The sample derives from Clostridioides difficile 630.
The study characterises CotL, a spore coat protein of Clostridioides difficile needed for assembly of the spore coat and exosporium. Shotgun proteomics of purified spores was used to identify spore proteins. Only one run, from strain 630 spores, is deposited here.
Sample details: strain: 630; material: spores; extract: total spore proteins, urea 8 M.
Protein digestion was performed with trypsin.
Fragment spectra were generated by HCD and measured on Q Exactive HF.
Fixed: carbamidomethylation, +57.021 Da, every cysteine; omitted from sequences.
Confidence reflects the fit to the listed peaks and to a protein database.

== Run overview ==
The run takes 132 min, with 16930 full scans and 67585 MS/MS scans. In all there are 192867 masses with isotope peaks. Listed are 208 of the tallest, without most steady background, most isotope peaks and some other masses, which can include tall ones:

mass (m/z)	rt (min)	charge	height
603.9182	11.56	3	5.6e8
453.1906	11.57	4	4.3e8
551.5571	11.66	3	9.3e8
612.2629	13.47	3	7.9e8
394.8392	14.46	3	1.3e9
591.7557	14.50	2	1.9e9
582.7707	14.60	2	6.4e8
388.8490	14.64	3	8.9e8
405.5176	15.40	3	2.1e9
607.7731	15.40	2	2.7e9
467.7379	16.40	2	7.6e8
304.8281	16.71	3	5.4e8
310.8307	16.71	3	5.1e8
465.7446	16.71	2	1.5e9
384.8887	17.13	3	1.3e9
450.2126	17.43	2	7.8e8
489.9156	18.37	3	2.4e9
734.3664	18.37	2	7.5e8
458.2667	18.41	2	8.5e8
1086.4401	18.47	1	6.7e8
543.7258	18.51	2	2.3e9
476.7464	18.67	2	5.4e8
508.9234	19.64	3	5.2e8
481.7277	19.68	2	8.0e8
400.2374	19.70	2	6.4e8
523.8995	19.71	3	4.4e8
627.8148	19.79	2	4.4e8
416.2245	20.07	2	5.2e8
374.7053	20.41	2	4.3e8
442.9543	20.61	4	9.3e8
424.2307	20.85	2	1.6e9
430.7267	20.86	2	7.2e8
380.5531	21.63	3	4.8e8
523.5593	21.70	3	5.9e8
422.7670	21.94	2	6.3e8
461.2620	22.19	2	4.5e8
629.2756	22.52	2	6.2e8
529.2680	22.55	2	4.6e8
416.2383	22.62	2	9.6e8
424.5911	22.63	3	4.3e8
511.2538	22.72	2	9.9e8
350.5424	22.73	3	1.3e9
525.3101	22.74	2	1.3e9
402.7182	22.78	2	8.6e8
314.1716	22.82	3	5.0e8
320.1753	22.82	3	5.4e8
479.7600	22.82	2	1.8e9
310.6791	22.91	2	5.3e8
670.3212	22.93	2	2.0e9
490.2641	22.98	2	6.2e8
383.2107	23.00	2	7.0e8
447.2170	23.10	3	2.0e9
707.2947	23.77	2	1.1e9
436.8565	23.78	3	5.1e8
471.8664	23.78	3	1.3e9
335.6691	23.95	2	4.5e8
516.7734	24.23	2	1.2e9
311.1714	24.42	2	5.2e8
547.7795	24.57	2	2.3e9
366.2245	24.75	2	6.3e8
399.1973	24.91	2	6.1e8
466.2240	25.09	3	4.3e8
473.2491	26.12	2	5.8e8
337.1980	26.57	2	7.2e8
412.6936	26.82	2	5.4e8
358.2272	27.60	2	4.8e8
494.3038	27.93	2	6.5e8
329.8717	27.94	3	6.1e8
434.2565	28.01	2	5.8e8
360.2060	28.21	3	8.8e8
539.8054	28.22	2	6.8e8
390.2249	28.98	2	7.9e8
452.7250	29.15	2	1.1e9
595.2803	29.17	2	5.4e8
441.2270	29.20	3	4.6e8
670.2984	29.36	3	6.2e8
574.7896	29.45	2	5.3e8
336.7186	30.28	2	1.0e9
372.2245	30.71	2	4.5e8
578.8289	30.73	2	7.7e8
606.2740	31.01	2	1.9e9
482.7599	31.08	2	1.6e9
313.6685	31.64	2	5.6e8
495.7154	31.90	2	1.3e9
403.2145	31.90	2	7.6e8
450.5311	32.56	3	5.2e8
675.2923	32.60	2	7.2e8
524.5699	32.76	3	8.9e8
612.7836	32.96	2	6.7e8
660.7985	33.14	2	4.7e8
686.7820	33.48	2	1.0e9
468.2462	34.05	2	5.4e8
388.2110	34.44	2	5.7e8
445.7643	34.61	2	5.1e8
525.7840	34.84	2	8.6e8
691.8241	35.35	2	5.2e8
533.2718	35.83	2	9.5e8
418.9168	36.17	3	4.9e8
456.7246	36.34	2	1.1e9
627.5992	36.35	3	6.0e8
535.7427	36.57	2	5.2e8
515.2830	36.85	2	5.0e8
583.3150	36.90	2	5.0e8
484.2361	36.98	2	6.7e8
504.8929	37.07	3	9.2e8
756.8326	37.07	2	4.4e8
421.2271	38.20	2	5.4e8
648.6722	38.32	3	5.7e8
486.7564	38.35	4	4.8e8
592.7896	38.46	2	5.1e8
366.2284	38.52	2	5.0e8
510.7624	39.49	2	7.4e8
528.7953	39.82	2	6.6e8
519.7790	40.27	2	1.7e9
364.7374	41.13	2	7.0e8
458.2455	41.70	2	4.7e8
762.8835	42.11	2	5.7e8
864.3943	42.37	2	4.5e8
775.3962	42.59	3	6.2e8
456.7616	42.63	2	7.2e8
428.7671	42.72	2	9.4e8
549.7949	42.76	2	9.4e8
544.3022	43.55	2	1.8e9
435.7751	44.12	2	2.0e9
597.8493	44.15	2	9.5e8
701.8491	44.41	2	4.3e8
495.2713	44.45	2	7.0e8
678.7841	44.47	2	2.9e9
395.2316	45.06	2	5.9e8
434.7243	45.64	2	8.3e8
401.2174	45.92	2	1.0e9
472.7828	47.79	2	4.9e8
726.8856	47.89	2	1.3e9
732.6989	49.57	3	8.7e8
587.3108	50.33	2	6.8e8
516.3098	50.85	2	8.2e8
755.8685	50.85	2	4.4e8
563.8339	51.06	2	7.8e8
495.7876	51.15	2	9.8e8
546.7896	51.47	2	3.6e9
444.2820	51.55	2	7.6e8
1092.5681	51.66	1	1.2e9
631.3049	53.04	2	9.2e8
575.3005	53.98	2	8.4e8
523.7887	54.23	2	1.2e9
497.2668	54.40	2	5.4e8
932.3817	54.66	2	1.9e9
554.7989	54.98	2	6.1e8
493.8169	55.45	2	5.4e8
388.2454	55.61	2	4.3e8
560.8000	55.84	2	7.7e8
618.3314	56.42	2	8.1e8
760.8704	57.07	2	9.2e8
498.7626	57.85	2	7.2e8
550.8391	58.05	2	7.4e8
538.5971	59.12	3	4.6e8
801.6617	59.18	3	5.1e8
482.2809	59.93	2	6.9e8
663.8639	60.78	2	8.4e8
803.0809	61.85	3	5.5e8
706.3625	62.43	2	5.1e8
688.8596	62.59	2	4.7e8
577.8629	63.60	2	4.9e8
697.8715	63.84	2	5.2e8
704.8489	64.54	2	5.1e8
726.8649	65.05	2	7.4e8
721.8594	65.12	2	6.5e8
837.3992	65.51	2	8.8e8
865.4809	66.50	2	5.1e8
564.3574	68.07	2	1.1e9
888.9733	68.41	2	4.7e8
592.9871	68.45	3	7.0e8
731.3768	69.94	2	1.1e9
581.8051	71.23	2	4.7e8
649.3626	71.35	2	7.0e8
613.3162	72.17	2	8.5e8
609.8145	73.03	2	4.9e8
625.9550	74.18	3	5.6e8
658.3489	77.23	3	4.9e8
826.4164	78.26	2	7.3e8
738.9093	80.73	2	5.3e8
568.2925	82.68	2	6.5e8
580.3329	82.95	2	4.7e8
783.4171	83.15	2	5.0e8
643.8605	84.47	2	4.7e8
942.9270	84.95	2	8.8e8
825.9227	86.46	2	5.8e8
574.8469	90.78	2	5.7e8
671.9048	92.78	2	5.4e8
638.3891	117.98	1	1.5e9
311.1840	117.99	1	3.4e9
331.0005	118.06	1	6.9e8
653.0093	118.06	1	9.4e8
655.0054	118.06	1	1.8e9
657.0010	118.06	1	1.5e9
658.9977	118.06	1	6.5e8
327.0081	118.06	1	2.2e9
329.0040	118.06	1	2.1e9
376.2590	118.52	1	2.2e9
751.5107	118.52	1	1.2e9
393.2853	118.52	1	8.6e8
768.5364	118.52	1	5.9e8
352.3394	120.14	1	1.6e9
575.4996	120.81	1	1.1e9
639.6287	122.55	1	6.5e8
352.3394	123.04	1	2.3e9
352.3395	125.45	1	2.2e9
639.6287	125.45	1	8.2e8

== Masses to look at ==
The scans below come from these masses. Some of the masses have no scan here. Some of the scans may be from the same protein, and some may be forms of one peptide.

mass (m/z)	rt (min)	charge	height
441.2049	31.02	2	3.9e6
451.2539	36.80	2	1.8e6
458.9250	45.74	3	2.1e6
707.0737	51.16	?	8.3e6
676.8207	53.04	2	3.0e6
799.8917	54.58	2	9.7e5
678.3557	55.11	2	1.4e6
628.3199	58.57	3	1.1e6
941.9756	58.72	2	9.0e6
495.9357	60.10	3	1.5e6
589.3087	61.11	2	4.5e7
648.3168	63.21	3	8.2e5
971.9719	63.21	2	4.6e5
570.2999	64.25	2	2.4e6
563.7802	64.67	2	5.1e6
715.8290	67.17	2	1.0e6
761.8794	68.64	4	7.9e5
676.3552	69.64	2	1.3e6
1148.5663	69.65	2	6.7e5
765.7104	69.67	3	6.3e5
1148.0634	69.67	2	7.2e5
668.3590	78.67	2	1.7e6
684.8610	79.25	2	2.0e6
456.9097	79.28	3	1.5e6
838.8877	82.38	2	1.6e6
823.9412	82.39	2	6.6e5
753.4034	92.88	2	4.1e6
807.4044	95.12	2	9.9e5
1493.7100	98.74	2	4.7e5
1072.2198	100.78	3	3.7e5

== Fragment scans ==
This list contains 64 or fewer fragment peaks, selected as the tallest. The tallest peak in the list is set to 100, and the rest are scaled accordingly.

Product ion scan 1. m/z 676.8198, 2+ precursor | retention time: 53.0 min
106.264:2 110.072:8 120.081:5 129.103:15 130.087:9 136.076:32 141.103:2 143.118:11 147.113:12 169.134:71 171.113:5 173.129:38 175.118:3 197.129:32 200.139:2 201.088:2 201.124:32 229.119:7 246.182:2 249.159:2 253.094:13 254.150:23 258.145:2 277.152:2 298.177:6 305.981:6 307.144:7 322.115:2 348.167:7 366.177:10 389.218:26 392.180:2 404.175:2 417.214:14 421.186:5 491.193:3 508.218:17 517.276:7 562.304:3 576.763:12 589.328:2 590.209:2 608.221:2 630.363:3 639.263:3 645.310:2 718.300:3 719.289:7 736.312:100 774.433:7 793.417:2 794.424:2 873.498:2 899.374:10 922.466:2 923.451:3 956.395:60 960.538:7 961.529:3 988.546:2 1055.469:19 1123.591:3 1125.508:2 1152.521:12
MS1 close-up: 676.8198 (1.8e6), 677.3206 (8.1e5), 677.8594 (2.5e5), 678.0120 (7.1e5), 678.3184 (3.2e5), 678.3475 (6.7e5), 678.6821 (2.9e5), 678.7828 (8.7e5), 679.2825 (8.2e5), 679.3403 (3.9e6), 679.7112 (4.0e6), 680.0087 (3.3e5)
Fragment ions: y1 +K = 147.113 | y2 +C = 307.144 | y3 +N = 421.186 | y4 +S = 508.218 | y5 +M = 639.263 | y6 +P = 736.312 | y7 +Y = 899.374 | y8 +G = 956.395 | y9 +V = 1055.469 | y10 +P = 1152.521 | y10++ = 576.763 | b2 +SL = 201.124 | b3 +P = 298.177 | y1-H2O = 129.103 | y1-NH3 = 130.087 | y4-NH3 = 491.193 | y6-H2O = 718.300 | y6-NH3 = 719.289 | a2 = 173.129 | int PV-CO = 169.134 | int PV = 197.129 | int PVG = 254.150 | int PVGY = 417.214 | int PMSNC = 590.209 | int PVGYPM = 645.310 | immonium Y = 136.076
Top candidate: SLPVGYPMSNCK, probability 0.99
Source protein: D-alanine--D-alanyl carrier protein ligase (dltA, Q183T6)

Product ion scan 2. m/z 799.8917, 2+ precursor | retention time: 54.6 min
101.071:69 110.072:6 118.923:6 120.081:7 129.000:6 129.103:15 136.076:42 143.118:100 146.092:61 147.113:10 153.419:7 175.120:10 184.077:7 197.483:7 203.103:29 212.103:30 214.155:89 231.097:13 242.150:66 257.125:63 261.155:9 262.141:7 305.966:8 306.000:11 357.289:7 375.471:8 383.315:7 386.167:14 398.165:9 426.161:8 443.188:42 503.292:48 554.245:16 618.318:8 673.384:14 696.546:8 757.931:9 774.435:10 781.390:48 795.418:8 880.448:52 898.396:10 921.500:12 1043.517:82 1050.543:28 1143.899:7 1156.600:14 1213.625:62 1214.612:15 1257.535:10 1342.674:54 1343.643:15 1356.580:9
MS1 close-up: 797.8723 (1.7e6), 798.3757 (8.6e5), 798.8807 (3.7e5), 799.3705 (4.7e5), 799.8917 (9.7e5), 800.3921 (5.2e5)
Fragment ions: none made
Top candidate: no confident match

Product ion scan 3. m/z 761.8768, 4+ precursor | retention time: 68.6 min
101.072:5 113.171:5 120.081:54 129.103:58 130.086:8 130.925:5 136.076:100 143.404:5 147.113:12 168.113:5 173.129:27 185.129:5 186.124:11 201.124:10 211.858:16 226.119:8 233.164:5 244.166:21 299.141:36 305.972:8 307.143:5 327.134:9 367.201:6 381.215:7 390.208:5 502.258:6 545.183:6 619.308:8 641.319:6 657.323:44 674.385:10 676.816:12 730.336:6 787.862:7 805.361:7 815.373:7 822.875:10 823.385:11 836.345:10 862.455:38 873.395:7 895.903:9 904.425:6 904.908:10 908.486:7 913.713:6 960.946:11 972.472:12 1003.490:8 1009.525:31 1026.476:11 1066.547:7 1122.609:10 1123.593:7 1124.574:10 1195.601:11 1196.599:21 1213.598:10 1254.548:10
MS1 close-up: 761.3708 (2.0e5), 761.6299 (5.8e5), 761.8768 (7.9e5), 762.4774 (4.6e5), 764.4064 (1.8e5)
Fragment ions: y1 +K = 147.113 | y2 +P = 244.166 | y7 = 674.385 | y8++ +S = 381.215 | y9 +T = 862.455 | y10 +F = 1009.525 | y11 +L = 1122.609 | b2 +SL = 201.124 | b7 = 873.395 | b8 +V = 972.472 | b12++ = 730.336 | b13++ +N[Deamidated] = 787.862 | b14++ +A = 823.385 | b15++ +Y = 904.908 | y1-H2O = 129.103 | y1-NH3 = 130.086 | b15-H2O++ = 895.903 | a2 = 173.129 | int GK = 186.124 | immonium F = 120.081 | immonium Y = 136.076
Top candidate: SLDKENWVKDDEN[Deamidated]AYILFTSGSTGKPK with an M+1 precursor, probability 0.50; SLDKENWVKDDENAYILFTSGSTGKPK with an M+2 precursor, probability 0.40
A deamidated peptide is hard to tell from a heavier isotope of the unmodified one.
Source protein: D-alanine--D-alanyl carrier protein ligase (dltA, Q183T6)

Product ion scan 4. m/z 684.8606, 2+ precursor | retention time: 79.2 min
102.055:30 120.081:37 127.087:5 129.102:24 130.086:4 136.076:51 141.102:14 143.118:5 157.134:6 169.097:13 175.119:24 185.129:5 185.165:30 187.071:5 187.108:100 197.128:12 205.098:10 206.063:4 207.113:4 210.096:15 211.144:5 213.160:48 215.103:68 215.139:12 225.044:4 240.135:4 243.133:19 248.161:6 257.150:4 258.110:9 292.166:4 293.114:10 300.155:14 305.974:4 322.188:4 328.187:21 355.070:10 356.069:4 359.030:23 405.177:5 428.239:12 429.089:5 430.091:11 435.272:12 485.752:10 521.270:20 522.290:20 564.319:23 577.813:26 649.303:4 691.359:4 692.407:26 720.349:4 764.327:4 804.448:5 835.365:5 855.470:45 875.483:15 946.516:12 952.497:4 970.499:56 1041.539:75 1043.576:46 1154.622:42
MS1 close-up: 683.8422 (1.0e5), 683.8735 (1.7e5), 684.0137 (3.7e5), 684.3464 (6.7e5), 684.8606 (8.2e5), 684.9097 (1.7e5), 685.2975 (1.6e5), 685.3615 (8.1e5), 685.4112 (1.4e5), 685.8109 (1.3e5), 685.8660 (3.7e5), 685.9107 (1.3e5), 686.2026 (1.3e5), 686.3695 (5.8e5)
Fragment ions: y1 +R = 175.119 | y2 +F = 322.188 | y3 +L = 435.272 | y4 +E = 564.319 | y5 +K = 692.407 | y6 +Y = 855.470 | y6++ = 428.239 | y7 +D = 970.499 | y7++ = 485.752 | y8 +A = 1041.539 | y8++ = 521.270 | y9 +L = 1154.622 | y9++ = 577.813 | b2 +DV = 215.103 | b3 +L = 328.187 | y7-H2O = 952.497 | a2 = 187.108 | int LA-CO = 157.134 | int LA = 185.129 | int VL-CO = 185.165 | int AD = 187.071 | int VL = 213.160 | int EL-CO = 215.139 | int EL = 243.133 | int YK = 292.166 | int LAD = 300.155 | immonium E = 102.055 | immonium F = 120.081 | immonium Y = 136.076
Top candidate: DVLADYKELFR, probability 0.99
Source protein: D-alanine--D-alanyl carrier protein ligase (dltA, Q183T6)

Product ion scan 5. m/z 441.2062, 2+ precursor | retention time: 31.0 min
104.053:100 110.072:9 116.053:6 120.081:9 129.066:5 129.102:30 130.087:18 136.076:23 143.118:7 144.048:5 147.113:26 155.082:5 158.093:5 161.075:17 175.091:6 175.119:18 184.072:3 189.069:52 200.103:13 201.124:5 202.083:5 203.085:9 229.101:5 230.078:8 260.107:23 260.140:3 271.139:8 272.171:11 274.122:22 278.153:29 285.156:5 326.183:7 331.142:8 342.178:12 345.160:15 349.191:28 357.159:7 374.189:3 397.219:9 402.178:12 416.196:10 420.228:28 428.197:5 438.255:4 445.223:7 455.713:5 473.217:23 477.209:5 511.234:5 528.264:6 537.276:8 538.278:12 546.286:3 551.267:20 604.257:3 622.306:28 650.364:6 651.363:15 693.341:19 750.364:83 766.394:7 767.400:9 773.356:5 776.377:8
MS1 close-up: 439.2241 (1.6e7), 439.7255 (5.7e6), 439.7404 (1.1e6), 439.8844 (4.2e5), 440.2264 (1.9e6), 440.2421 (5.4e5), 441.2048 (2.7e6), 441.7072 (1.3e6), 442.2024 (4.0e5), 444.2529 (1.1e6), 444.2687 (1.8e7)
Fragment ions: y1 +K = 147.113 | y2 +M = 278.153 | y3 +A = 349.191 | y4 +A = 420.228 | y5 +M = 551.267 | y6 +A = 622.306 | y7 +A = 693.341 | y8 +G = 750.364 | b2 +MG = 189.069 | b3 +A = 260.107 | b4 +A = 331.142 | b7 +MAA = 604.257 | y1-H2O = 129.102 | y1-NH3 = 130.087 | a2 = 161.075 | int GA = 129.066 | int AM-CO = 175.091 | int GAA = 200.103 | int AM = 203.085 | int AAM = 274.122 | int AAMA = 345.160 | immonium M = 104.053
Top candidate: MGAAMAAMK, probability 0.99
Source protein: Flavodoxin/ferredoxin oxidoreductase beta subunit (CD630_24280, Q182B2)

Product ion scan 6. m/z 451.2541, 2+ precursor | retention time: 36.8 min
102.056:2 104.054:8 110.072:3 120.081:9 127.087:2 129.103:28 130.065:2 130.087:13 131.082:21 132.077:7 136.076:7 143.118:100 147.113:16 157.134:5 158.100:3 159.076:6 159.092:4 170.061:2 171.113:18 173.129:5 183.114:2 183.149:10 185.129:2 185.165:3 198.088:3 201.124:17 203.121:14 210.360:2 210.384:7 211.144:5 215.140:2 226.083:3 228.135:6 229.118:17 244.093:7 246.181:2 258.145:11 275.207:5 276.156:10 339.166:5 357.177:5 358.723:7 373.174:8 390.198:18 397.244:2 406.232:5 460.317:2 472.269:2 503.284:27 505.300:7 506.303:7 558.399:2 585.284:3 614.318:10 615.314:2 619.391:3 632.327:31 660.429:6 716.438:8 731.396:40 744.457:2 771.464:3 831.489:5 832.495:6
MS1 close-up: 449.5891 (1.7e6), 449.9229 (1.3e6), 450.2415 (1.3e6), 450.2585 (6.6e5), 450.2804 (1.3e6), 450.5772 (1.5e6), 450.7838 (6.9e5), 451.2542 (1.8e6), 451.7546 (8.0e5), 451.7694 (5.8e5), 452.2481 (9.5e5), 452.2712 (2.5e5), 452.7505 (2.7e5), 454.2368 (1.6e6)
Fragment ions: y1 +K = 147.113 | y2 +E = 276.156 | y3 +N = 390.198 | y4 +L = 503.284 | y5 +E = 632.327 | y6 +V = 731.396 | b2 +GI = 171.113 | y1-H2O = 129.103 | y1-NH3 = 130.087 | y2-H2O = 258.145 | y3-NH3 = 373.174 | y5-H2O = 614.318 | a2 = 143.118 | int VE-CO = 201.124 | int NE-H2O = 226.083 | int LN = 228.135 | int VE = 229.118 | int NE = 244.093 | int ELN-H2O = 339.166 | int ELN = 357.177 | immonium E = 102.056
Top candidate: GIVELNEK, probability 0.99
Source protein: D-alanine--D-alanyl carrier protein ligase (dltA, Q183T6)

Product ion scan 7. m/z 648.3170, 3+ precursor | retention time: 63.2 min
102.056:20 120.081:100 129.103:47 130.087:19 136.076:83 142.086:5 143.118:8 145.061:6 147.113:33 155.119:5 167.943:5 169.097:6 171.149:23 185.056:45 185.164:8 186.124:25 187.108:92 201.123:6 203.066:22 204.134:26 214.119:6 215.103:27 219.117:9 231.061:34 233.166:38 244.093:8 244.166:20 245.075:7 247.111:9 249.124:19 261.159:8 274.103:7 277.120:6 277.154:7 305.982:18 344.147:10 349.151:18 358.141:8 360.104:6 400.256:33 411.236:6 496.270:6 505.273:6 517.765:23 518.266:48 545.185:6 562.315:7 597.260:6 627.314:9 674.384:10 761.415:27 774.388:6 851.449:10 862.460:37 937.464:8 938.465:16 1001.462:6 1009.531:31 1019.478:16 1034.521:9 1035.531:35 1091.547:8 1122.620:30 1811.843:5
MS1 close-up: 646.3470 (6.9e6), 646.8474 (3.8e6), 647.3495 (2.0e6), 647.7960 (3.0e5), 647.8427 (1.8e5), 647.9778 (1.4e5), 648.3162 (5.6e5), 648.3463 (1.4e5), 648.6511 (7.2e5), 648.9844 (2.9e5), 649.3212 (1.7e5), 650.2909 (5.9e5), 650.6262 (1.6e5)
Fragment ions: y1 +K = 147.113 | y2 +P = 244.166 | y7 = 674.384 | y8 +S = 761.415 | y9 +T = 862.460 | y10 +F = 1009.531 | y10++ = 505.273 | y11 +L = 1122.620 | b2 +DD = 231.061 | b3 +E = 360.104 | b5 +NA = 545.185 | y1-H2O = 129.103 | y1-NH3 = 130.087 | a2 = 203.066 | int NAY = 349.151 | immonium E = 102.056 | immonium F = 120.081 | immonium Y = 136.076
Top candidate: DDENAYILFTSGSTGKPK, probability 0.99
Source protein: D-alanine--D-alanyl carrier protein ligase (dltA, Q183T6)

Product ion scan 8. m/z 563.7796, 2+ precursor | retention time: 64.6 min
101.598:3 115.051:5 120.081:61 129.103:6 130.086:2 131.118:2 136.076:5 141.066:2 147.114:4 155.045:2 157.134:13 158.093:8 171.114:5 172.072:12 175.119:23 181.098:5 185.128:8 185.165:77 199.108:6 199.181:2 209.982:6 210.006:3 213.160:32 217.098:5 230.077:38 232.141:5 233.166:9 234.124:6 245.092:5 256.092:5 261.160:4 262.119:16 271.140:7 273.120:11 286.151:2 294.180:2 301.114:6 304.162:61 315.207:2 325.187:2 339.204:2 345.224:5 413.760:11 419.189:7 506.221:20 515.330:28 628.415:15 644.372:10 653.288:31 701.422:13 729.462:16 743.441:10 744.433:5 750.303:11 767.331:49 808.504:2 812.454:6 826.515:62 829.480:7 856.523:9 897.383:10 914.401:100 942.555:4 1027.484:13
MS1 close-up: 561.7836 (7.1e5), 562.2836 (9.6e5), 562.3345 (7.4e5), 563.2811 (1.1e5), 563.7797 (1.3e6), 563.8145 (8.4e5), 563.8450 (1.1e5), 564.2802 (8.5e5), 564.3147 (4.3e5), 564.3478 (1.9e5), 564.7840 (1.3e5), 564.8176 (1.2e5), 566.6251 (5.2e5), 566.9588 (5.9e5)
Fragment ions: y1 +R = 175.119 | y2 +E = 304.162 | y3 +D = 419.189 | y4 +S = 506.221 | y5 +F = 653.288 | y6 +N = 767.331 | y7 +F = 914.401 | y8 +L = 1027.484 | b2 +VL = 213.160 | y1-NH3 = 158.093 | y2-H2O = 286.151 | y6-NH3 = 750.303 | y7-NH3 = 897.383 | a2 = 185.165 | int LF-CO = 233.166 | int FN-CO = 234.124 | int LF = 261.160 | int FN = 262.119 | immonium F = 120.081
Top candidate: VLFNFSDER, probability 0.50; VIFNFSDER, probability 0.50
These differ only by I and L, which have the same mass.
Source protein: D-alanine--D-alanyl carrier protein ligase (dltA, Q183T6)
Looks chimeric with: GGDAPTLGILGR (2+), giving b2 = 115.051 | b3 = 230.077 | y2 = 232.141 | b4 = 301.114 | y3 = 345.224 | y5 = 515.330 | y6 = 628.415 | y7 = 729.462 | y8 = 826.515

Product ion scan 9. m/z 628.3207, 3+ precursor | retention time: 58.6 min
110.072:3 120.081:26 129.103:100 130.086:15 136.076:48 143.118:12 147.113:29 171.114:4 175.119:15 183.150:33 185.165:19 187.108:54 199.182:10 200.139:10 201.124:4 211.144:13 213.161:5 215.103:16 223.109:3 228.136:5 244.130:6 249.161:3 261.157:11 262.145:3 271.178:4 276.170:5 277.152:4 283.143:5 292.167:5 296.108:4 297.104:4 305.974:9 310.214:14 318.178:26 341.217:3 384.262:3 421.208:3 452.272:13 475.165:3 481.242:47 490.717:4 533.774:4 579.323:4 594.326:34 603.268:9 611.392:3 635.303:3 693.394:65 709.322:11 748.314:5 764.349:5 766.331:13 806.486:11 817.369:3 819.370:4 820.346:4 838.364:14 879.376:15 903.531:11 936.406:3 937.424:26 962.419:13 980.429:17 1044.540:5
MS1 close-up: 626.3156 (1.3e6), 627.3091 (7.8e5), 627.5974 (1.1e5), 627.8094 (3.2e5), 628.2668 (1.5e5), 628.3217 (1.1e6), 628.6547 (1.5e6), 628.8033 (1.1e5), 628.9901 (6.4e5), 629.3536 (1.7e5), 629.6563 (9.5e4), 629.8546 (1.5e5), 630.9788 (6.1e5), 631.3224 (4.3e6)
Fragment ions: y1 +K = 147.113 | y2 +N = 261.157 | y3 +G = 318.178 | y4 +Y = 481.242 | y5 +I = 594.326 | y6 +V = 693.394 | y7 +I = 806.486 | y8 +P = 903.531 | y8++ = 452.272 | b2 +DV = 215.103 | b5 +YKE = 635.303 | b6 +E = 764.349 | b7 +D = 879.376 | b8 +T = 980.429 | b8++ = 490.717 | y1-H2O = 129.103 | y1-NH3 = 130.086 | y2-NH3 = 244.130 | b8-H2O = 962.419 | a2 = 187.108 | int PI-CO = 183.150 | int IV-CO = 185.165 | int PI = 211.144 | int IV = 213.161 | int YK = 292.167 | int PIV = 310.214 | int YKE = 421.208 | int EEDT = 475.165 | immonium Y = 136.076
Top candidate: DVYKEEDTPIVIYGNK, probability 0.99
Source protein: D-alanine--D-alanyl carrier protein ligase (dltA, Q183T6)

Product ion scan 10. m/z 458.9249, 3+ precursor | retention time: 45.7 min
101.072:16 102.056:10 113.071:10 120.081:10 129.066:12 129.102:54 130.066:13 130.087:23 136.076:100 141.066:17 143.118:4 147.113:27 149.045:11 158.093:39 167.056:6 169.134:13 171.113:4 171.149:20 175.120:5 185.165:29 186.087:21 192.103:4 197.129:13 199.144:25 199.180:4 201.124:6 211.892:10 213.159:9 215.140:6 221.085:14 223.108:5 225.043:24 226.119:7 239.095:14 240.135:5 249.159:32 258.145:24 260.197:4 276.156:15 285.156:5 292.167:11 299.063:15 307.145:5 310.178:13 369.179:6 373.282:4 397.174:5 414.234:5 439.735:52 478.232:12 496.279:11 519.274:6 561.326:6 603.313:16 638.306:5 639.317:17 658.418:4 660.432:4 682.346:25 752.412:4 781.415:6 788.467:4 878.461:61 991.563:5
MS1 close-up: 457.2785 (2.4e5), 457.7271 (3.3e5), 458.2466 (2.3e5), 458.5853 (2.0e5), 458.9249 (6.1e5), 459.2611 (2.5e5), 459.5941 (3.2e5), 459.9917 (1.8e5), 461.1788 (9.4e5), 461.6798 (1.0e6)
Fragment ions: y1 +K = 147.113 | y2 +E = 276.156 | y4 +KD = 519.274 | y5 +Y = 682.346 | y6 +V = 781.415 | y7 +P = 878.461 | y7++ = 439.735 | y8 +L = 991.563 | y8++ = 496.279 | b2 +NA = 186.087 | b3 +V = 285.156 | y1-H2O = 129.102 | y1-NH3 = 130.087 | y2-H2O = 258.145 | y2-NH3++ = 130.066 | a2 = 158.093 | int AV-CO = 143.118 | int PV-CO = 169.134 | int AV = 171.113 | int VV-CO = 171.149 | int VL-CO = 185.165 | int PV = 197.129 | int VV = 199.144 | int VL = 213.159 | int YK = 292.167 | int PVYKD = 603.313 | immonium E = 102.056 | immonium Y = 136.076
Top candidate: NAVVLPVYKDEK, probability 0.99
Source protein: D-alanine--D-alanyl carrier protein ligase (dltA, Q183T6)

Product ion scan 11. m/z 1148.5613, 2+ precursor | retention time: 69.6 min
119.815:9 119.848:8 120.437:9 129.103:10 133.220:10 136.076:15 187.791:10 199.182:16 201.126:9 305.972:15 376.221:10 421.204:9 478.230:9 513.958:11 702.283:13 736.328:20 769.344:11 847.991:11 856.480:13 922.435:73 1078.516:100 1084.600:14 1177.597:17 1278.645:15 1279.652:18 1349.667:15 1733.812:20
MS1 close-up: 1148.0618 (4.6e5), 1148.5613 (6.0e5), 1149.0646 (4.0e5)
Fragment ions: y3 +TQK = 376.221 | y6 +NDM = 736.328 | y8 +SV = 922.435 | y10 +GV = 1078.516 | y11 +V = 1177.597 | y12 +T = 1278.645 | y13 +A = 1349.667 | y17 = 1733.812 | y1-H2O = 129.103 | a2 = 199.182 | immonium Y = 136.076 | y12 13C = 1279.652
Top candidate: IIN[Deamidated]GYGPTEATVGVSVNDMTQK with an M+1 precursor, probability 0.90
Source protein: D-alanine--D-alanyl carrier protein ligase (dltA, Q183T6)

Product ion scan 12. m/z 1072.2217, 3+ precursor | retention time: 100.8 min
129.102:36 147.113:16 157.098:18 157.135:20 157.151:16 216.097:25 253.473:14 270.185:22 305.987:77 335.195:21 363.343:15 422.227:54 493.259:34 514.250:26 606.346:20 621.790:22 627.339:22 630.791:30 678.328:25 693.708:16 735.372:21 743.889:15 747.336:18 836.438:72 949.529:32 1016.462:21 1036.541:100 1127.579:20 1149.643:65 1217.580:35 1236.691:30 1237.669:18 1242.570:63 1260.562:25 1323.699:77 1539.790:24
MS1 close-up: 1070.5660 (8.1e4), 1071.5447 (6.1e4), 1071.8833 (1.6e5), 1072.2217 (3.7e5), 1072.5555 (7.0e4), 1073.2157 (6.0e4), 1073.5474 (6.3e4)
Fragment ions: none made
Top candidate: no reliable match

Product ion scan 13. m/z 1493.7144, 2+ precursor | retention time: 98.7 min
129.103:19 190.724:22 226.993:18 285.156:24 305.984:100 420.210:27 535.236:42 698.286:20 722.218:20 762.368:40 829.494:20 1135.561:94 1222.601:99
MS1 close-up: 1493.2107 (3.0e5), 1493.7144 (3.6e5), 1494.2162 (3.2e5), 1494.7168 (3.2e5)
Fragment ions: y4 = 420.210 | y5 +D = 535.236 | y7 +NI = 762.368 | y10 +PYL = 1135.561 | y11 +S = 1222.601 | b3 +GVQ = 285.156 | a2 = 129.103
Top candidate: GVQISSNNLDSFSDWISPYLNIDGSEK with an M+1 precursor, probability 0.60
Source protein: D-alanine--D-alanyl carrier protein ligase (dltA, Q183T6), if the peptide is right

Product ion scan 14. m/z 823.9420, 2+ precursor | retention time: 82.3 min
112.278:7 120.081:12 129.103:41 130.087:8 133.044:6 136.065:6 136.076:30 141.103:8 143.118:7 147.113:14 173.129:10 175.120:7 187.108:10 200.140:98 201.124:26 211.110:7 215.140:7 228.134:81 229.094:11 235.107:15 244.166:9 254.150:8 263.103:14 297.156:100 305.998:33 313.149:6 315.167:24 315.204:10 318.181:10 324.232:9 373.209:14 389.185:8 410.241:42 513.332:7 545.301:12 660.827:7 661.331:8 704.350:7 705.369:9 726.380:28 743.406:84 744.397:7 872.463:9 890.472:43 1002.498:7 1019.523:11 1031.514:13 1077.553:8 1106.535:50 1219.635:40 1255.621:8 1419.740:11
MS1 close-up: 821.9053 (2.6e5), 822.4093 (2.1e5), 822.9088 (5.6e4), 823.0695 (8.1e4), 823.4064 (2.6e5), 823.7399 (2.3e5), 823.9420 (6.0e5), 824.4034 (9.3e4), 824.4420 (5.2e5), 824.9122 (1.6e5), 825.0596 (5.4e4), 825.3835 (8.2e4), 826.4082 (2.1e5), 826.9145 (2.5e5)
Fragment ions: y1 +K = 147.113 | y3 +NG = 318.181 | y5 +NI = 545.301 | y7 +PT = 743.406 | y8 +F = 890.472 | y9 +E = 1019.523 | y10 +S = 1106.535 | y11 +I = 1219.635 | y13 +SI = 1419.740 | b2 +NI = 228.134 | b3 +S = 315.167 | y1-H2O = 129.103 | y1-NH3 = 130.087 | y2-NH3 = 187.108 | y7-NH3 = 726.380 | y8-H2O = 872.463 | y9-NH3 = 1002.498 | b2-NH3 = 211.110 | b3-H2O = 297.156 | b4-H2O = 410.241 | a2 = 200.140 | int IS-CO = 173.129 | int IS = 201.124 | int PTN = 313.149 | immonium F = 120.081
Top candidate: NISIISEFPTNINGK, probability 0.99
Source protein: D-alanine--D-alanyl carrier protein ligase (dltA, Q183T6)

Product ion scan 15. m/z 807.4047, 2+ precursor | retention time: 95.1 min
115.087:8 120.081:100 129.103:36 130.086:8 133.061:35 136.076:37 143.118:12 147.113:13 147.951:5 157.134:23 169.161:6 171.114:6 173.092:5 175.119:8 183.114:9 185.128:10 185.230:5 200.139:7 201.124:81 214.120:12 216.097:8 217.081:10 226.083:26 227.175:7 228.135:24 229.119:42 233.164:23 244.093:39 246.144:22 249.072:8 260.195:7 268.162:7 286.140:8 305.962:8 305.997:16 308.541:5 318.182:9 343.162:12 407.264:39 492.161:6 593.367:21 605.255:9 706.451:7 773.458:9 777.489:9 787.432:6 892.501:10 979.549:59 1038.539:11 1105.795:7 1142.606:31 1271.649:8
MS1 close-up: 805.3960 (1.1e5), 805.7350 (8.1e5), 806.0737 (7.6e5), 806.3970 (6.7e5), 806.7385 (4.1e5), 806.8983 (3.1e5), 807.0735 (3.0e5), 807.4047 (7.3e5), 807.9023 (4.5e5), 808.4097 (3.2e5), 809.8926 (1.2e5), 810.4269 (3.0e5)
Fragment ions: y1 +K = 147.113 | y2 +L = 260.195 | y3 +F = 407.264 | y5 +SV = 593.367 | y6 +I = 706.451 | y7 +A = 777.489 | y9 +SD = 979.549 | y10 +Y = 1142.606 | y11 +E = 1271.649 | b2 +DL = 229.119 | b3 +N = 343.162 | y1-H2O = 129.103 | y1-NH3 = 130.086 | a2 = 201.124 | int AI-CO = 157.134 | int AI = 185.128 | int LN-CO = 200.139 | int NE-CO = 216.097 | int NE-H2O = 226.083 | int LN = 228.135 | int NE = 244.093 | immonium F = 120.081 | immonium Y = 136.076
Top candidate: DLNEYSDAISVFLK, probability 0.99
Source protein: D-alanine--D-alanyl carrier protein ligase (dltA, Q183T6)

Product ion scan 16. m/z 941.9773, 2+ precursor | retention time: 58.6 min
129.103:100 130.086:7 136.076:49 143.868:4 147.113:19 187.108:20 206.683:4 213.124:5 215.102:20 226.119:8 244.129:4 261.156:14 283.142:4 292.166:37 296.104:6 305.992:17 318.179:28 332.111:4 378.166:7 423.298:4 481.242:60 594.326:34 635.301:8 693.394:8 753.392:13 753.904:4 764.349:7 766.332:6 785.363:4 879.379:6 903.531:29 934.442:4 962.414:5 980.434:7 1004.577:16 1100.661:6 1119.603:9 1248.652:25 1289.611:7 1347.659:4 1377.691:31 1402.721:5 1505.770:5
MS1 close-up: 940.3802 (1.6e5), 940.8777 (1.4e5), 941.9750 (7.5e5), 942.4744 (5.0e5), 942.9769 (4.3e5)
The same neutral mass as scan 9, at another charge and at about the same time. The peaks in common include that scan's b8, y1, y2, y3, y4, y5, y6 and y8.
Fragment ions: y1 +K = 147.113 | y2 +N = 261.156 | y3 +G = 318.179 | y4 +Y = 481.242 | y5 +I = 594.326 | y6 +V = 693.394 | y8 +PI = 903.531 | y9 +T = 1004.577 | y10 +D = 1119.603 | y11 +E = 1248.652 | y12 +E = 1377.691 | y13 +K = 1505.770 | y13++ = 753.392 | b2 +DV = 215.102 | b3 +Y = 378.166 | b5 +KE = 635.301 | b6 +E = 764.349 | b7 +D = 879.379 | b8 +T = 980.434 | b11 +PIV = 1289.611 | b12 +I = 1402.721 | y1-H2O = 129.103 | y1-NH3 = 130.086 | y2-NH3 = 244.129 | b8-H2O = 962.414 | a2 = 187.108 | int YK = 292.166 | int PIVI = 423.298 | immonium Y = 136.076
Top candidate: DVYKEEDTPIVIYGNK, probability 0.99
Source protein: D-alanine--D-alanyl carrier protein ligase (dltA, Q183T6)

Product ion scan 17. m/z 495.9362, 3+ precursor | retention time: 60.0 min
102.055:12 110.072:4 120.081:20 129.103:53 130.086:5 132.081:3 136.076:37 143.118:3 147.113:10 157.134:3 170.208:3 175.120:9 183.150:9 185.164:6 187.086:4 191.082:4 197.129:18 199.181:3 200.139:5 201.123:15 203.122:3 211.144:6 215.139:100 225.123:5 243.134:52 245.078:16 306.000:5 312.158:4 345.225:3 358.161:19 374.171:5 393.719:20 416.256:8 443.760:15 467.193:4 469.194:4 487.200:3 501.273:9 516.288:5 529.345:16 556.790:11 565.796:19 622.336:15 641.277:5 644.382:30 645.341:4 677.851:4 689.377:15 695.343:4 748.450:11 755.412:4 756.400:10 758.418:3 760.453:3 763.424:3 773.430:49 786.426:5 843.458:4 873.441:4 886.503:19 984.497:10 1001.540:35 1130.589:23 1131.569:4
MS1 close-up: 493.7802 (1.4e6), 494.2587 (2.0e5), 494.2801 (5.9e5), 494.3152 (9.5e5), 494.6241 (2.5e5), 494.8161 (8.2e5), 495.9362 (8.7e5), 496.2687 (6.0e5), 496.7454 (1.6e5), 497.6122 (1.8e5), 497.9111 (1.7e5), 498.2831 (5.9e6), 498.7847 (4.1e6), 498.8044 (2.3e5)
Fragment ions: y1 +K = 147.113 | y5 = 644.382 | y6 +E = 773.430 | y7 +I = 886.503 | y7++ = 443.760 | y8 +D = 1001.540 | y8++ = 501.273 | y9 +E = 1130.589 | y9++ = 565.796 | y10++ +I = 622.336 | b2 +IE = 243.134 | y1-H2O = 129.103 | y1-NH3 = 130.086 | y3-NH3++ = 200.139 | y6-H2O = 755.412 | y6-NH3 = 756.400 | y9-H2O++ = 556.790 | y11-H2O++ = 677.851 | b2-H2O = 225.123 | a2 = 215.139 | int ED = 245.078 | int IED = 358.161 | immonium E = 102.055
Top candidate: IEIEDIENNLRK, probability 0.99
Source protein: D-alanine--D-alanyl carrier protein ligase (dltA, Q183T6)

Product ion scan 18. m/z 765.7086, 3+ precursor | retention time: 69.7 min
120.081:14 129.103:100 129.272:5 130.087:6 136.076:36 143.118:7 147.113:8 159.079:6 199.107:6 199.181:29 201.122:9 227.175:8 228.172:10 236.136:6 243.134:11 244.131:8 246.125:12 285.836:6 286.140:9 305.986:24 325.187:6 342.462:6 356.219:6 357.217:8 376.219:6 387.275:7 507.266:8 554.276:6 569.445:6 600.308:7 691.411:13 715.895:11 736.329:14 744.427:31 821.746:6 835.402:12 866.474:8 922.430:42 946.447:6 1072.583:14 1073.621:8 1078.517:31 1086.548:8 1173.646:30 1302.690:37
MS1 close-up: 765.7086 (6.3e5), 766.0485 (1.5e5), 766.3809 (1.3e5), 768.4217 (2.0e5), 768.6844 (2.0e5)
Fragment ions: y1 +K = 147.113 | y3 +TQ = 376.219 | y4 +M = 507.266 | y6 +ND = 736.329 | y7 +V = 835.402 | y8 +S = 922.430 | y10 +GV = 1078.517 | b2 +II = 227.175 | b9 = 946.447 | y1-H2O = 129.103 | y1-NH3 = 130.087 | a2 = 199.181 | int GVS = 244.131 | int IN[Deamidated]G = 286.140 | immonium Y = 136.076
Top candidate: IIN[Deamidated]GYGPTEATVGVSVNDMTQK, probability 0.90
Source protein: D-alanine--D-alanyl carrier protein ligase (dltA, Q183T6)

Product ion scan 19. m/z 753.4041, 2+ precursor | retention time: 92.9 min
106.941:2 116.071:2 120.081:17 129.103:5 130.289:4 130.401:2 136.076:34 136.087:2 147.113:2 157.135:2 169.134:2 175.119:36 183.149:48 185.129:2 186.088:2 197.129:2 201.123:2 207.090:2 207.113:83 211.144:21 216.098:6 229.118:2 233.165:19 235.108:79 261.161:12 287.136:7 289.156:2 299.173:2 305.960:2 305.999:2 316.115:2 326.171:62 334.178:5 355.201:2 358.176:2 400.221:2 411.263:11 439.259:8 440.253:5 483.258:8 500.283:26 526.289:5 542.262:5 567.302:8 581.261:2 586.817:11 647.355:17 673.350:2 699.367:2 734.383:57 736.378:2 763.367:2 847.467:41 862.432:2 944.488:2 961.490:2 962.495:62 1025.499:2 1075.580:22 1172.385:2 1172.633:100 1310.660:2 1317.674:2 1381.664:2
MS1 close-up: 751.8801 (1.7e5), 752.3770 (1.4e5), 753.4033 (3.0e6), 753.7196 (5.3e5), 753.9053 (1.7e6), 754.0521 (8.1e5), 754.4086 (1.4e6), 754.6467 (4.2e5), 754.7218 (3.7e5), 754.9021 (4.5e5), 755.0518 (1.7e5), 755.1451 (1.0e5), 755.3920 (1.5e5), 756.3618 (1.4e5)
Fragment ions: y1 +R = 175.119 | y4 +PID = 500.283 | y5 +F = 647.355 | y6 +S = 734.383 | y7 +I = 847.467 | y8 +D = 962.495 | y9 +L = 1075.580 | y10 +P = 1172.633 | y10++ = 586.817 | b2 +AY = 235.108 | b3 +V = 334.178 | y4-NH3 = 483.258 | y8-H2O = 944.488 | a2 = 207.113 | int VP-CO = 169.134 | int PL-CO = 183.149 | int VP = 197.129 | int IS = 201.123 | int PL = 211.144 | int LD = 229.118 | int PLD = 326.171 | int PLDI = 439.259 | int PLDIS = 526.289 | immonium F = 120.081 | immonium Y = 136.076
Top candidate: AYVPLDISFPIDR, probability 0.99
Source protein: D-alanine--D-alanyl carrier protein ligase (dltA, Q183T6)

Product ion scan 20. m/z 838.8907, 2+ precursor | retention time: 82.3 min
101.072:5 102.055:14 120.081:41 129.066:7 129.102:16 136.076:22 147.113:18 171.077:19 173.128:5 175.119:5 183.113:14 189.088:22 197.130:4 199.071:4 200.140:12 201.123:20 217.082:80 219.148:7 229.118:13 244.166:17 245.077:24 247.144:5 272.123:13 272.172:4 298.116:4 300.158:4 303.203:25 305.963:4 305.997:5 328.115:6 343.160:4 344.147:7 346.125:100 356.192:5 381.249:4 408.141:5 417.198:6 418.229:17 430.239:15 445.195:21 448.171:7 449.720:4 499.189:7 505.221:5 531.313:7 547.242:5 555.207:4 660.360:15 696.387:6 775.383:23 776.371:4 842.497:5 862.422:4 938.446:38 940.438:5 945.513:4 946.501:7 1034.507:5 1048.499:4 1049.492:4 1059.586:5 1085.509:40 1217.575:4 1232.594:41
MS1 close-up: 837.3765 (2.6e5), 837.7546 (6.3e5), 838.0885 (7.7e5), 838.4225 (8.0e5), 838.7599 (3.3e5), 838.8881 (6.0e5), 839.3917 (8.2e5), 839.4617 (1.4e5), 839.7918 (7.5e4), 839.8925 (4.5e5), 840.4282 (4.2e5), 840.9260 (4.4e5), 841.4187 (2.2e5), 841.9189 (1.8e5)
Fragment ions: y1 +K = 147.113 | y3 +GV = 303.203 | y4 +D = 418.229 | y5 +I = 531.313 | y6 +E = 660.360 | y7 +D = 775.383 | y8 +Y = 938.446 | y9 +F = 1085.509 | y10 +F = 1232.594 | b2 +TD = 217.082 | b3 +E = 346.125 | b4 +V = 445.195 | y1-H2O = 129.102 | b2-H2O = 199.071 | b3-H2O = 328.115 | a2 = 189.088 | a4 = 417.198 | int EV-CO = 201.123 | int VF-CO = 219.148 | int EV = 229.118 | int DE = 245.077 | int VF = 247.144 | int DGV = 272.123 | int DEV = 344.147 | int YDE = 408.141 | int FYDE = 555.207 | immonium E = 102.055 | immonium F = 120.081 | immonium Y = 136.076
Top candidate: TDEVFFYDEIDGVK, probability 0.99
Source protein: D-alanine--D-alanyl carrier protein ligase (dltA, Q183T6)

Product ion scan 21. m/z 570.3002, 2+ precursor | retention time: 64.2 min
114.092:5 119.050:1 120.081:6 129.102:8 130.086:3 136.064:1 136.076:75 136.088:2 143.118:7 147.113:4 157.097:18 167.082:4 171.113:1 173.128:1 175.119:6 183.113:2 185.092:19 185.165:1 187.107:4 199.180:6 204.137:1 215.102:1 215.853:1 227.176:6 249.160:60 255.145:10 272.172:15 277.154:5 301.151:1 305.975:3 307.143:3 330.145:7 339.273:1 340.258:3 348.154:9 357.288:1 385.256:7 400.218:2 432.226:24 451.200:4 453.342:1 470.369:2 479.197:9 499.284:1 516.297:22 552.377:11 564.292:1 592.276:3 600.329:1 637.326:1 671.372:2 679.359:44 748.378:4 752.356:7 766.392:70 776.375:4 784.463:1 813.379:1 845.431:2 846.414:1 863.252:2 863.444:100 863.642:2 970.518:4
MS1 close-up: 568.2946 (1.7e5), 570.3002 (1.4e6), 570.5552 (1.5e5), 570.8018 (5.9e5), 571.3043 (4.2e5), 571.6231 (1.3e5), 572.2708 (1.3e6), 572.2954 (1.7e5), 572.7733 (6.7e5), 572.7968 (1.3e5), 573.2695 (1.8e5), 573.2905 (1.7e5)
Fragment ions: y1 +R = 175.119 | y2 +P = 272.172 | y3 +I = 385.256 | y4 +M = 516.297 | y5 +Y = 679.359 | y6 +S = 766.392 | y7 +P = 863.444 | y7++ = 432.226 | b2 +YI = 277.154 | y2-NH3 = 255.145 | y6-H2O = 748.378 | y7-H2O = 845.431 | y7-NH3 = 846.414 | a2 = 249.160 | int PS-CO = 157.097 | int PS-H2O = 167.082 | int PS = 185.092 | int PSY-H2O = 330.145 | int PSY = 348.154 | int PSYM = 479.197 | int PSYMI = 592.276 | immonium Y = 136.076
Top candidate: YIPSYMIPR, probability 0.99
Source protein: D-alanine--D-alanyl carrier protein ligase (dltA, Q183T6)

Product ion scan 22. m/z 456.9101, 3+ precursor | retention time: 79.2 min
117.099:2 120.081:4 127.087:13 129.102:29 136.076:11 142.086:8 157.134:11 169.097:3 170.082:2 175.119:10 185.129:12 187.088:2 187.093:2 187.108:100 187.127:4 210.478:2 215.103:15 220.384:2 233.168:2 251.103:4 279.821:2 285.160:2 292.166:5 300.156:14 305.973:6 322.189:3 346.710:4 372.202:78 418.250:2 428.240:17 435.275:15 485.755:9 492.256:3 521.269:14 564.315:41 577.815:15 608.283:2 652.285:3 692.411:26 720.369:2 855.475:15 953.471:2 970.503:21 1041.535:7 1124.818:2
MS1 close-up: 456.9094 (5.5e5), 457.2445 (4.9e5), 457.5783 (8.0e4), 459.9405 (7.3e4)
The same neutral mass as scan 4, at another charge and at about the same time. The peaks in common include that scan's y5, y6, y6++, y7, y7++, y8, y8++ and y9++.
Fragment ions: y1 +R = 175.119 | y2 +F = 322.189 | y3 +L = 435.275 | y4 +E = 564.315 | y5 +K = 692.411 | y5++ = 346.710 | y6 +Y = 855.475 | y6++ = 428.240 | y7 +D = 970.503 | y7++ = 485.755 | y8 +A = 1041.535 | y8++ = 521.269 | y9++ +L = 577.815 | b2 +DV = 215.103 | y3-NH3 = 418.250 | y7-NH3 = 953.471 | a2 = 187.108 | int LA-CO = 157.134 | int LA = 185.129 | int YK = 292.166 | int LAD = 300.156 | immonium F = 120.081 | immonium Y = 136.076
Top candidate: DVLADYKELFR, probability 0.99
Source protein: D-alanine--D-alanyl carrier protein ligase (dltA, Q183T6)

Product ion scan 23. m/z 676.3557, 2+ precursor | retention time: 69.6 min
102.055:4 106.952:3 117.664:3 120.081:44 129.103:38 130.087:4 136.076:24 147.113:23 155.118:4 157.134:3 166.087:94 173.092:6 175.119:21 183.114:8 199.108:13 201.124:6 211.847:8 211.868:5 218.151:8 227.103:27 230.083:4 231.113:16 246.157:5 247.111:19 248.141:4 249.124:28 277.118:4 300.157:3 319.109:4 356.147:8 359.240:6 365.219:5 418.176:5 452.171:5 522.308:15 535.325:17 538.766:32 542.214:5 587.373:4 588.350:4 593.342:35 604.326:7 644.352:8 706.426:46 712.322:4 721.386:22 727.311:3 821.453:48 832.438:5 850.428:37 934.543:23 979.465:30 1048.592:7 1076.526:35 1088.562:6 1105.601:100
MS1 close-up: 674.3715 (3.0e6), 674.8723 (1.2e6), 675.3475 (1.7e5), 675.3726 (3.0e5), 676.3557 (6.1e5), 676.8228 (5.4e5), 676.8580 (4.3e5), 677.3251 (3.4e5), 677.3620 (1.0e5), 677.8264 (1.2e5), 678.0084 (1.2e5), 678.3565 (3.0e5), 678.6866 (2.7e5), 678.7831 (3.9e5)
Fragment ions: y1 +R = 175.119 | y2 +A = 246.157 | y3 +L = 359.240 | y4 +Y = 522.308 | y5 +A = 593.342 | y6 +I = 706.426 | y7 +D = 821.453 | y8 +L = 934.543 | y10 +GN = 1105.601 | b2 +VM[Oxidation] = 247.111 | b4 +GN = 418.176 | b2-CH4SO = 183.114 | int DIA = 300.157 | int M[Oxidation]GN = 319.109 | immonium Y = 136.076
Top candidate: VM[Oxidation]GNLDIAYLAR, probability 0.99
Source protein: Flavodoxin/ferredoxin oxidoreductase beta subunit (CD630_24280, Q182B2)

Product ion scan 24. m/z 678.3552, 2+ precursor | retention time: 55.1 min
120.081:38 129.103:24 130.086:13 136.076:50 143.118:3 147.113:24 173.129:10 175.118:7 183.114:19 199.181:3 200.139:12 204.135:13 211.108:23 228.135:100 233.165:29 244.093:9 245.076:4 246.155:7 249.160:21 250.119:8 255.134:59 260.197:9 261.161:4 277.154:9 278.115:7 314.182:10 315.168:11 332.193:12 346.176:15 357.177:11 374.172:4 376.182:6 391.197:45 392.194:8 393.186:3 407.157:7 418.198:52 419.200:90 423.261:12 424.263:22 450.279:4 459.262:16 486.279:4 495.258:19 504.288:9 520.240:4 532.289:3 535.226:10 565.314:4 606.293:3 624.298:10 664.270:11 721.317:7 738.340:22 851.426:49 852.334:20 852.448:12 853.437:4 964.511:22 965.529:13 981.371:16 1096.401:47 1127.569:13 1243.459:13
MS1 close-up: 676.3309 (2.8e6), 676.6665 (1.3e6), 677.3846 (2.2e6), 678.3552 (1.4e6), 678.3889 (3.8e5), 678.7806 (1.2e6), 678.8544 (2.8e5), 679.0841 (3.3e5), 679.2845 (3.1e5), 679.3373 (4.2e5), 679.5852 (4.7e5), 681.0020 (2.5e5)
Fragment ions: y1 +K = 147.113 | y2 +G = 204.135 | y3 +Q = 332.193 | y4 +Y = 495.258 | y5 +E = 624.298 | y6 +N = 738.340 | y7 +I = 851.426 | y8 +I = 964.511 | y9 +Y = 1127.569 | b2 +LN = 228.135 | b3 +Y = 391.197 | b4 +I = 504.288 | y1-H2O = 129.103 | y1-NH3 = 130.086 | y3-H2O = 314.182 | y3-NH3 = 315.168 | y5-H2O = 606.293 | y6-NH3 = 721.317 | b2-NH3 = 211.108 | b3-NH3 = 374.172 | b4-H2O = 486.279 | a2 = 200.139 | int NE = 244.093 | int YI-CO = 249.160 | int NY-CO = 250.119 | int YI = 277.154 | int NY = 278.115 | int INE = 357.177 | int NEY = 407.157 | int INEY = 520.240 | immonium Y = 136.076
Top candidate: LNYIINEYQGK with an M+1 precursor, probability 0.99
Source protein: D-alanine--D-alanyl carrier protein ligase (dltA, Q183T6)

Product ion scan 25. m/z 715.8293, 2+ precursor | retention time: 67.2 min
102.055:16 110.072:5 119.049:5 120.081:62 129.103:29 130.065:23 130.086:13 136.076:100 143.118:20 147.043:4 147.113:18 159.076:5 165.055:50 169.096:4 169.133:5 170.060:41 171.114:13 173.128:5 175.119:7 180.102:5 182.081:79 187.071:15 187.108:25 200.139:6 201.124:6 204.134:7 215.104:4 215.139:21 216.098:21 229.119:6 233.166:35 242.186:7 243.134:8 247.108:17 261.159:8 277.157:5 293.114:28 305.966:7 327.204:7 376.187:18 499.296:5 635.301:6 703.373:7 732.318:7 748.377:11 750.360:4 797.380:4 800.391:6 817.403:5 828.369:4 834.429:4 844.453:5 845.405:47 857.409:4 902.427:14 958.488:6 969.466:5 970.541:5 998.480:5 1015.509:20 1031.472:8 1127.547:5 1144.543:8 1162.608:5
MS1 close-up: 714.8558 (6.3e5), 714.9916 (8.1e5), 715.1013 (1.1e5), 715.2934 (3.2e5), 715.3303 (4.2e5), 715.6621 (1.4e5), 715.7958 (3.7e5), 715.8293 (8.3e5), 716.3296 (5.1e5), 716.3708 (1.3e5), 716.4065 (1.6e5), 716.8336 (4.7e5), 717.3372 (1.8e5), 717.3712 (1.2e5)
Fragment ions: none made
Top candidate: unidentified

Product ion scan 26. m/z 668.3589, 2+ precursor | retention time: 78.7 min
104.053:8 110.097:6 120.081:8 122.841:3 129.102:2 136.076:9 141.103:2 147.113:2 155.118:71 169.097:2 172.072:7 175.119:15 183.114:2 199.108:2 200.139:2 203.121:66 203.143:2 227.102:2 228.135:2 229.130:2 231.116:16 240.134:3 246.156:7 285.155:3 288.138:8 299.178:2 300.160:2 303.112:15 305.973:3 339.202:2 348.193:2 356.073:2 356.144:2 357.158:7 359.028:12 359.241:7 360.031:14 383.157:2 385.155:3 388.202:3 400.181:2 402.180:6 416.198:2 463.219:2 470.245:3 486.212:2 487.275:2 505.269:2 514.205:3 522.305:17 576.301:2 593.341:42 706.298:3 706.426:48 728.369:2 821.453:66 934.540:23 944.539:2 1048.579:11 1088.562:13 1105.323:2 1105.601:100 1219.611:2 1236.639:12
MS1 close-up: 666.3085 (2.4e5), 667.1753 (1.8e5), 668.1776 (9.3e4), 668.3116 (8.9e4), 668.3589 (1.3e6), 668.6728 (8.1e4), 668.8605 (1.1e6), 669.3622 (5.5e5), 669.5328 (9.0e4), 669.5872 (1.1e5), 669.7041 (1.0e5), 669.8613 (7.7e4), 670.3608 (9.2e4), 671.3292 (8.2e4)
Against scan 23, this peptide measures about 15.99 Da lighter. Recurring here: scan 23's y2, y3, y4, y5, y6, y7, y8 and y10. Shifted by that mass: that scan's b2 to 231.116, b4 to 402.180.
Fragment ions: y1 +R = 175.119 | y2 +A = 246.156 | y3 +L = 359.241 | y4 +Y = 522.305 | y5 +A = 593.341 | y6 +I = 706.426 | y7 +D = 821.453 | y8 +L = 934.540 | y9 +N = 1048.579 | y10 +G = 1105.601 | y11 +M = 1236.639 | b2 +VM = 231.116 | b3 +G = 288.138 | b4 +N = 402.180 | y2-NH3 = 229.130 | y11-NH3 = 1219.611 | b4-NH3 = 385.155 | a2 = 203.121 | int GN = 172.072 | int NL-CO = 200.139 | int NL = 228.135 | int GNL = 285.155 | int MGN = 303.112 | int IAY = 348.193 | int GNLD = 400.181 | int MGNL = 416.198 | int DIAY = 463.219 | immonium M = 104.053 | immonium Y = 136.076
Top candidate: VMGNLDIAYLAR, probability 0.99
Source protein: Flavodoxin/ferredoxin oxidoreductase beta subunit (CD630_24280, Q182B2)

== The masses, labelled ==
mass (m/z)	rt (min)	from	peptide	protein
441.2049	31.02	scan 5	MGAAMAAMK	Flavodoxin/ferredoxin oxidoreductase beta subunit (Q182B2)
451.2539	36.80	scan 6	GIVELNEK	dltA
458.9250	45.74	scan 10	NAVVLPVYKDEK	dltA
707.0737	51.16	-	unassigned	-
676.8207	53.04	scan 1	SLPVGYPMSNCK	dltA
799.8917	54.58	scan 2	unassigned	-
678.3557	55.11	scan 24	LNYIINEYQGK with an M+1 precursor	dltA
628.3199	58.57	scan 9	DVYKEEDTPIVIYGNK	dltA
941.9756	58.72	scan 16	DVYKEEDTPIVIYGNK	dltA
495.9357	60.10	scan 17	IEIEDIENNLRK	dltA
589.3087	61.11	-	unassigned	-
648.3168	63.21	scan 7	DDENAYILFTSGSTGKPK	dltA
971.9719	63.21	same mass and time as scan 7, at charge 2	DDENAYILFTSGSTGKPK	dltA
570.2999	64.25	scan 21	YIPSYMIPR	dltA
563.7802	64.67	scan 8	VLFNFSDER (I or L uncertain)	dltA
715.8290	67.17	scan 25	unassigned	-
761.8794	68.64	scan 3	SLDKENWVKDDEN[Deamidated]AYILFTSGSTGKPK with an M+1 precursor (uncertain)	dltA
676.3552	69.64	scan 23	VM[Oxidation]GNLDIAYLAR	Flavodoxin/ferredoxin oxidoreductase beta subunit (Q182B2)
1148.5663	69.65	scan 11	IIN[Deamidated]GYGPTEATVGVSVNDMTQK with an M+1 precursor	dltA
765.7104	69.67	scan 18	IIN[Deamidated]GYGPTEATVGVSVNDMTQK	dltA
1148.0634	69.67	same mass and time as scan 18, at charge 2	IIN[Deamidated]GYGPTEATVGVSVNDMTQK	dltA
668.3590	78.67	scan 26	VMGNLDIAYLAR	Flavodoxin/ferredoxin oxidoreductase beta subunit (Q182B2)
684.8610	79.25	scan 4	DVLADYKELFR	dltA
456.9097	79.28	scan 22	DVLADYKELFR	dltA
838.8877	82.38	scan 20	TDEVFFYDEIDGVK	dltA
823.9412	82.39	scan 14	NISIISEFPTNINGK	dltA
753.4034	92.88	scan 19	AYVPLDISFPIDR	dltA
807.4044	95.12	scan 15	DLNEYSDAISVFLK	dltA
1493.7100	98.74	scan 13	GVQISSNNLDSFSDWISPYLNIDGSEK with an M+1 precursor (uncertain)	dltA, if the peptide is right
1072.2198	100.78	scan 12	unassigned	-

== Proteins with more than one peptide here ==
- Scans 1, 3, 4, 6, 7, 8, 9, 10, 11, 14, 15, 16, 17, 18, 19, 20, 21, 22 and 24: 16 peptides of D-alanine--D-alanyl carrier protein ligase (dltA, Q183T6). These scans cover residues 29-58, 75-87, 99-107, 120-157, 217-227, 288-309, 316-327, 364-377, 411-422, 428-439, 445-452 and 471-494 of its 504 residues. Scan 13 may belong here too.
- Scans 5, 23 and 26: 2 peptides of Flavodoxin/ferredoxin oxidoreductase beta subunit (CD630_24280, Q182B2). These scans cover residues 69-77 and 160-171 of its 239 residues.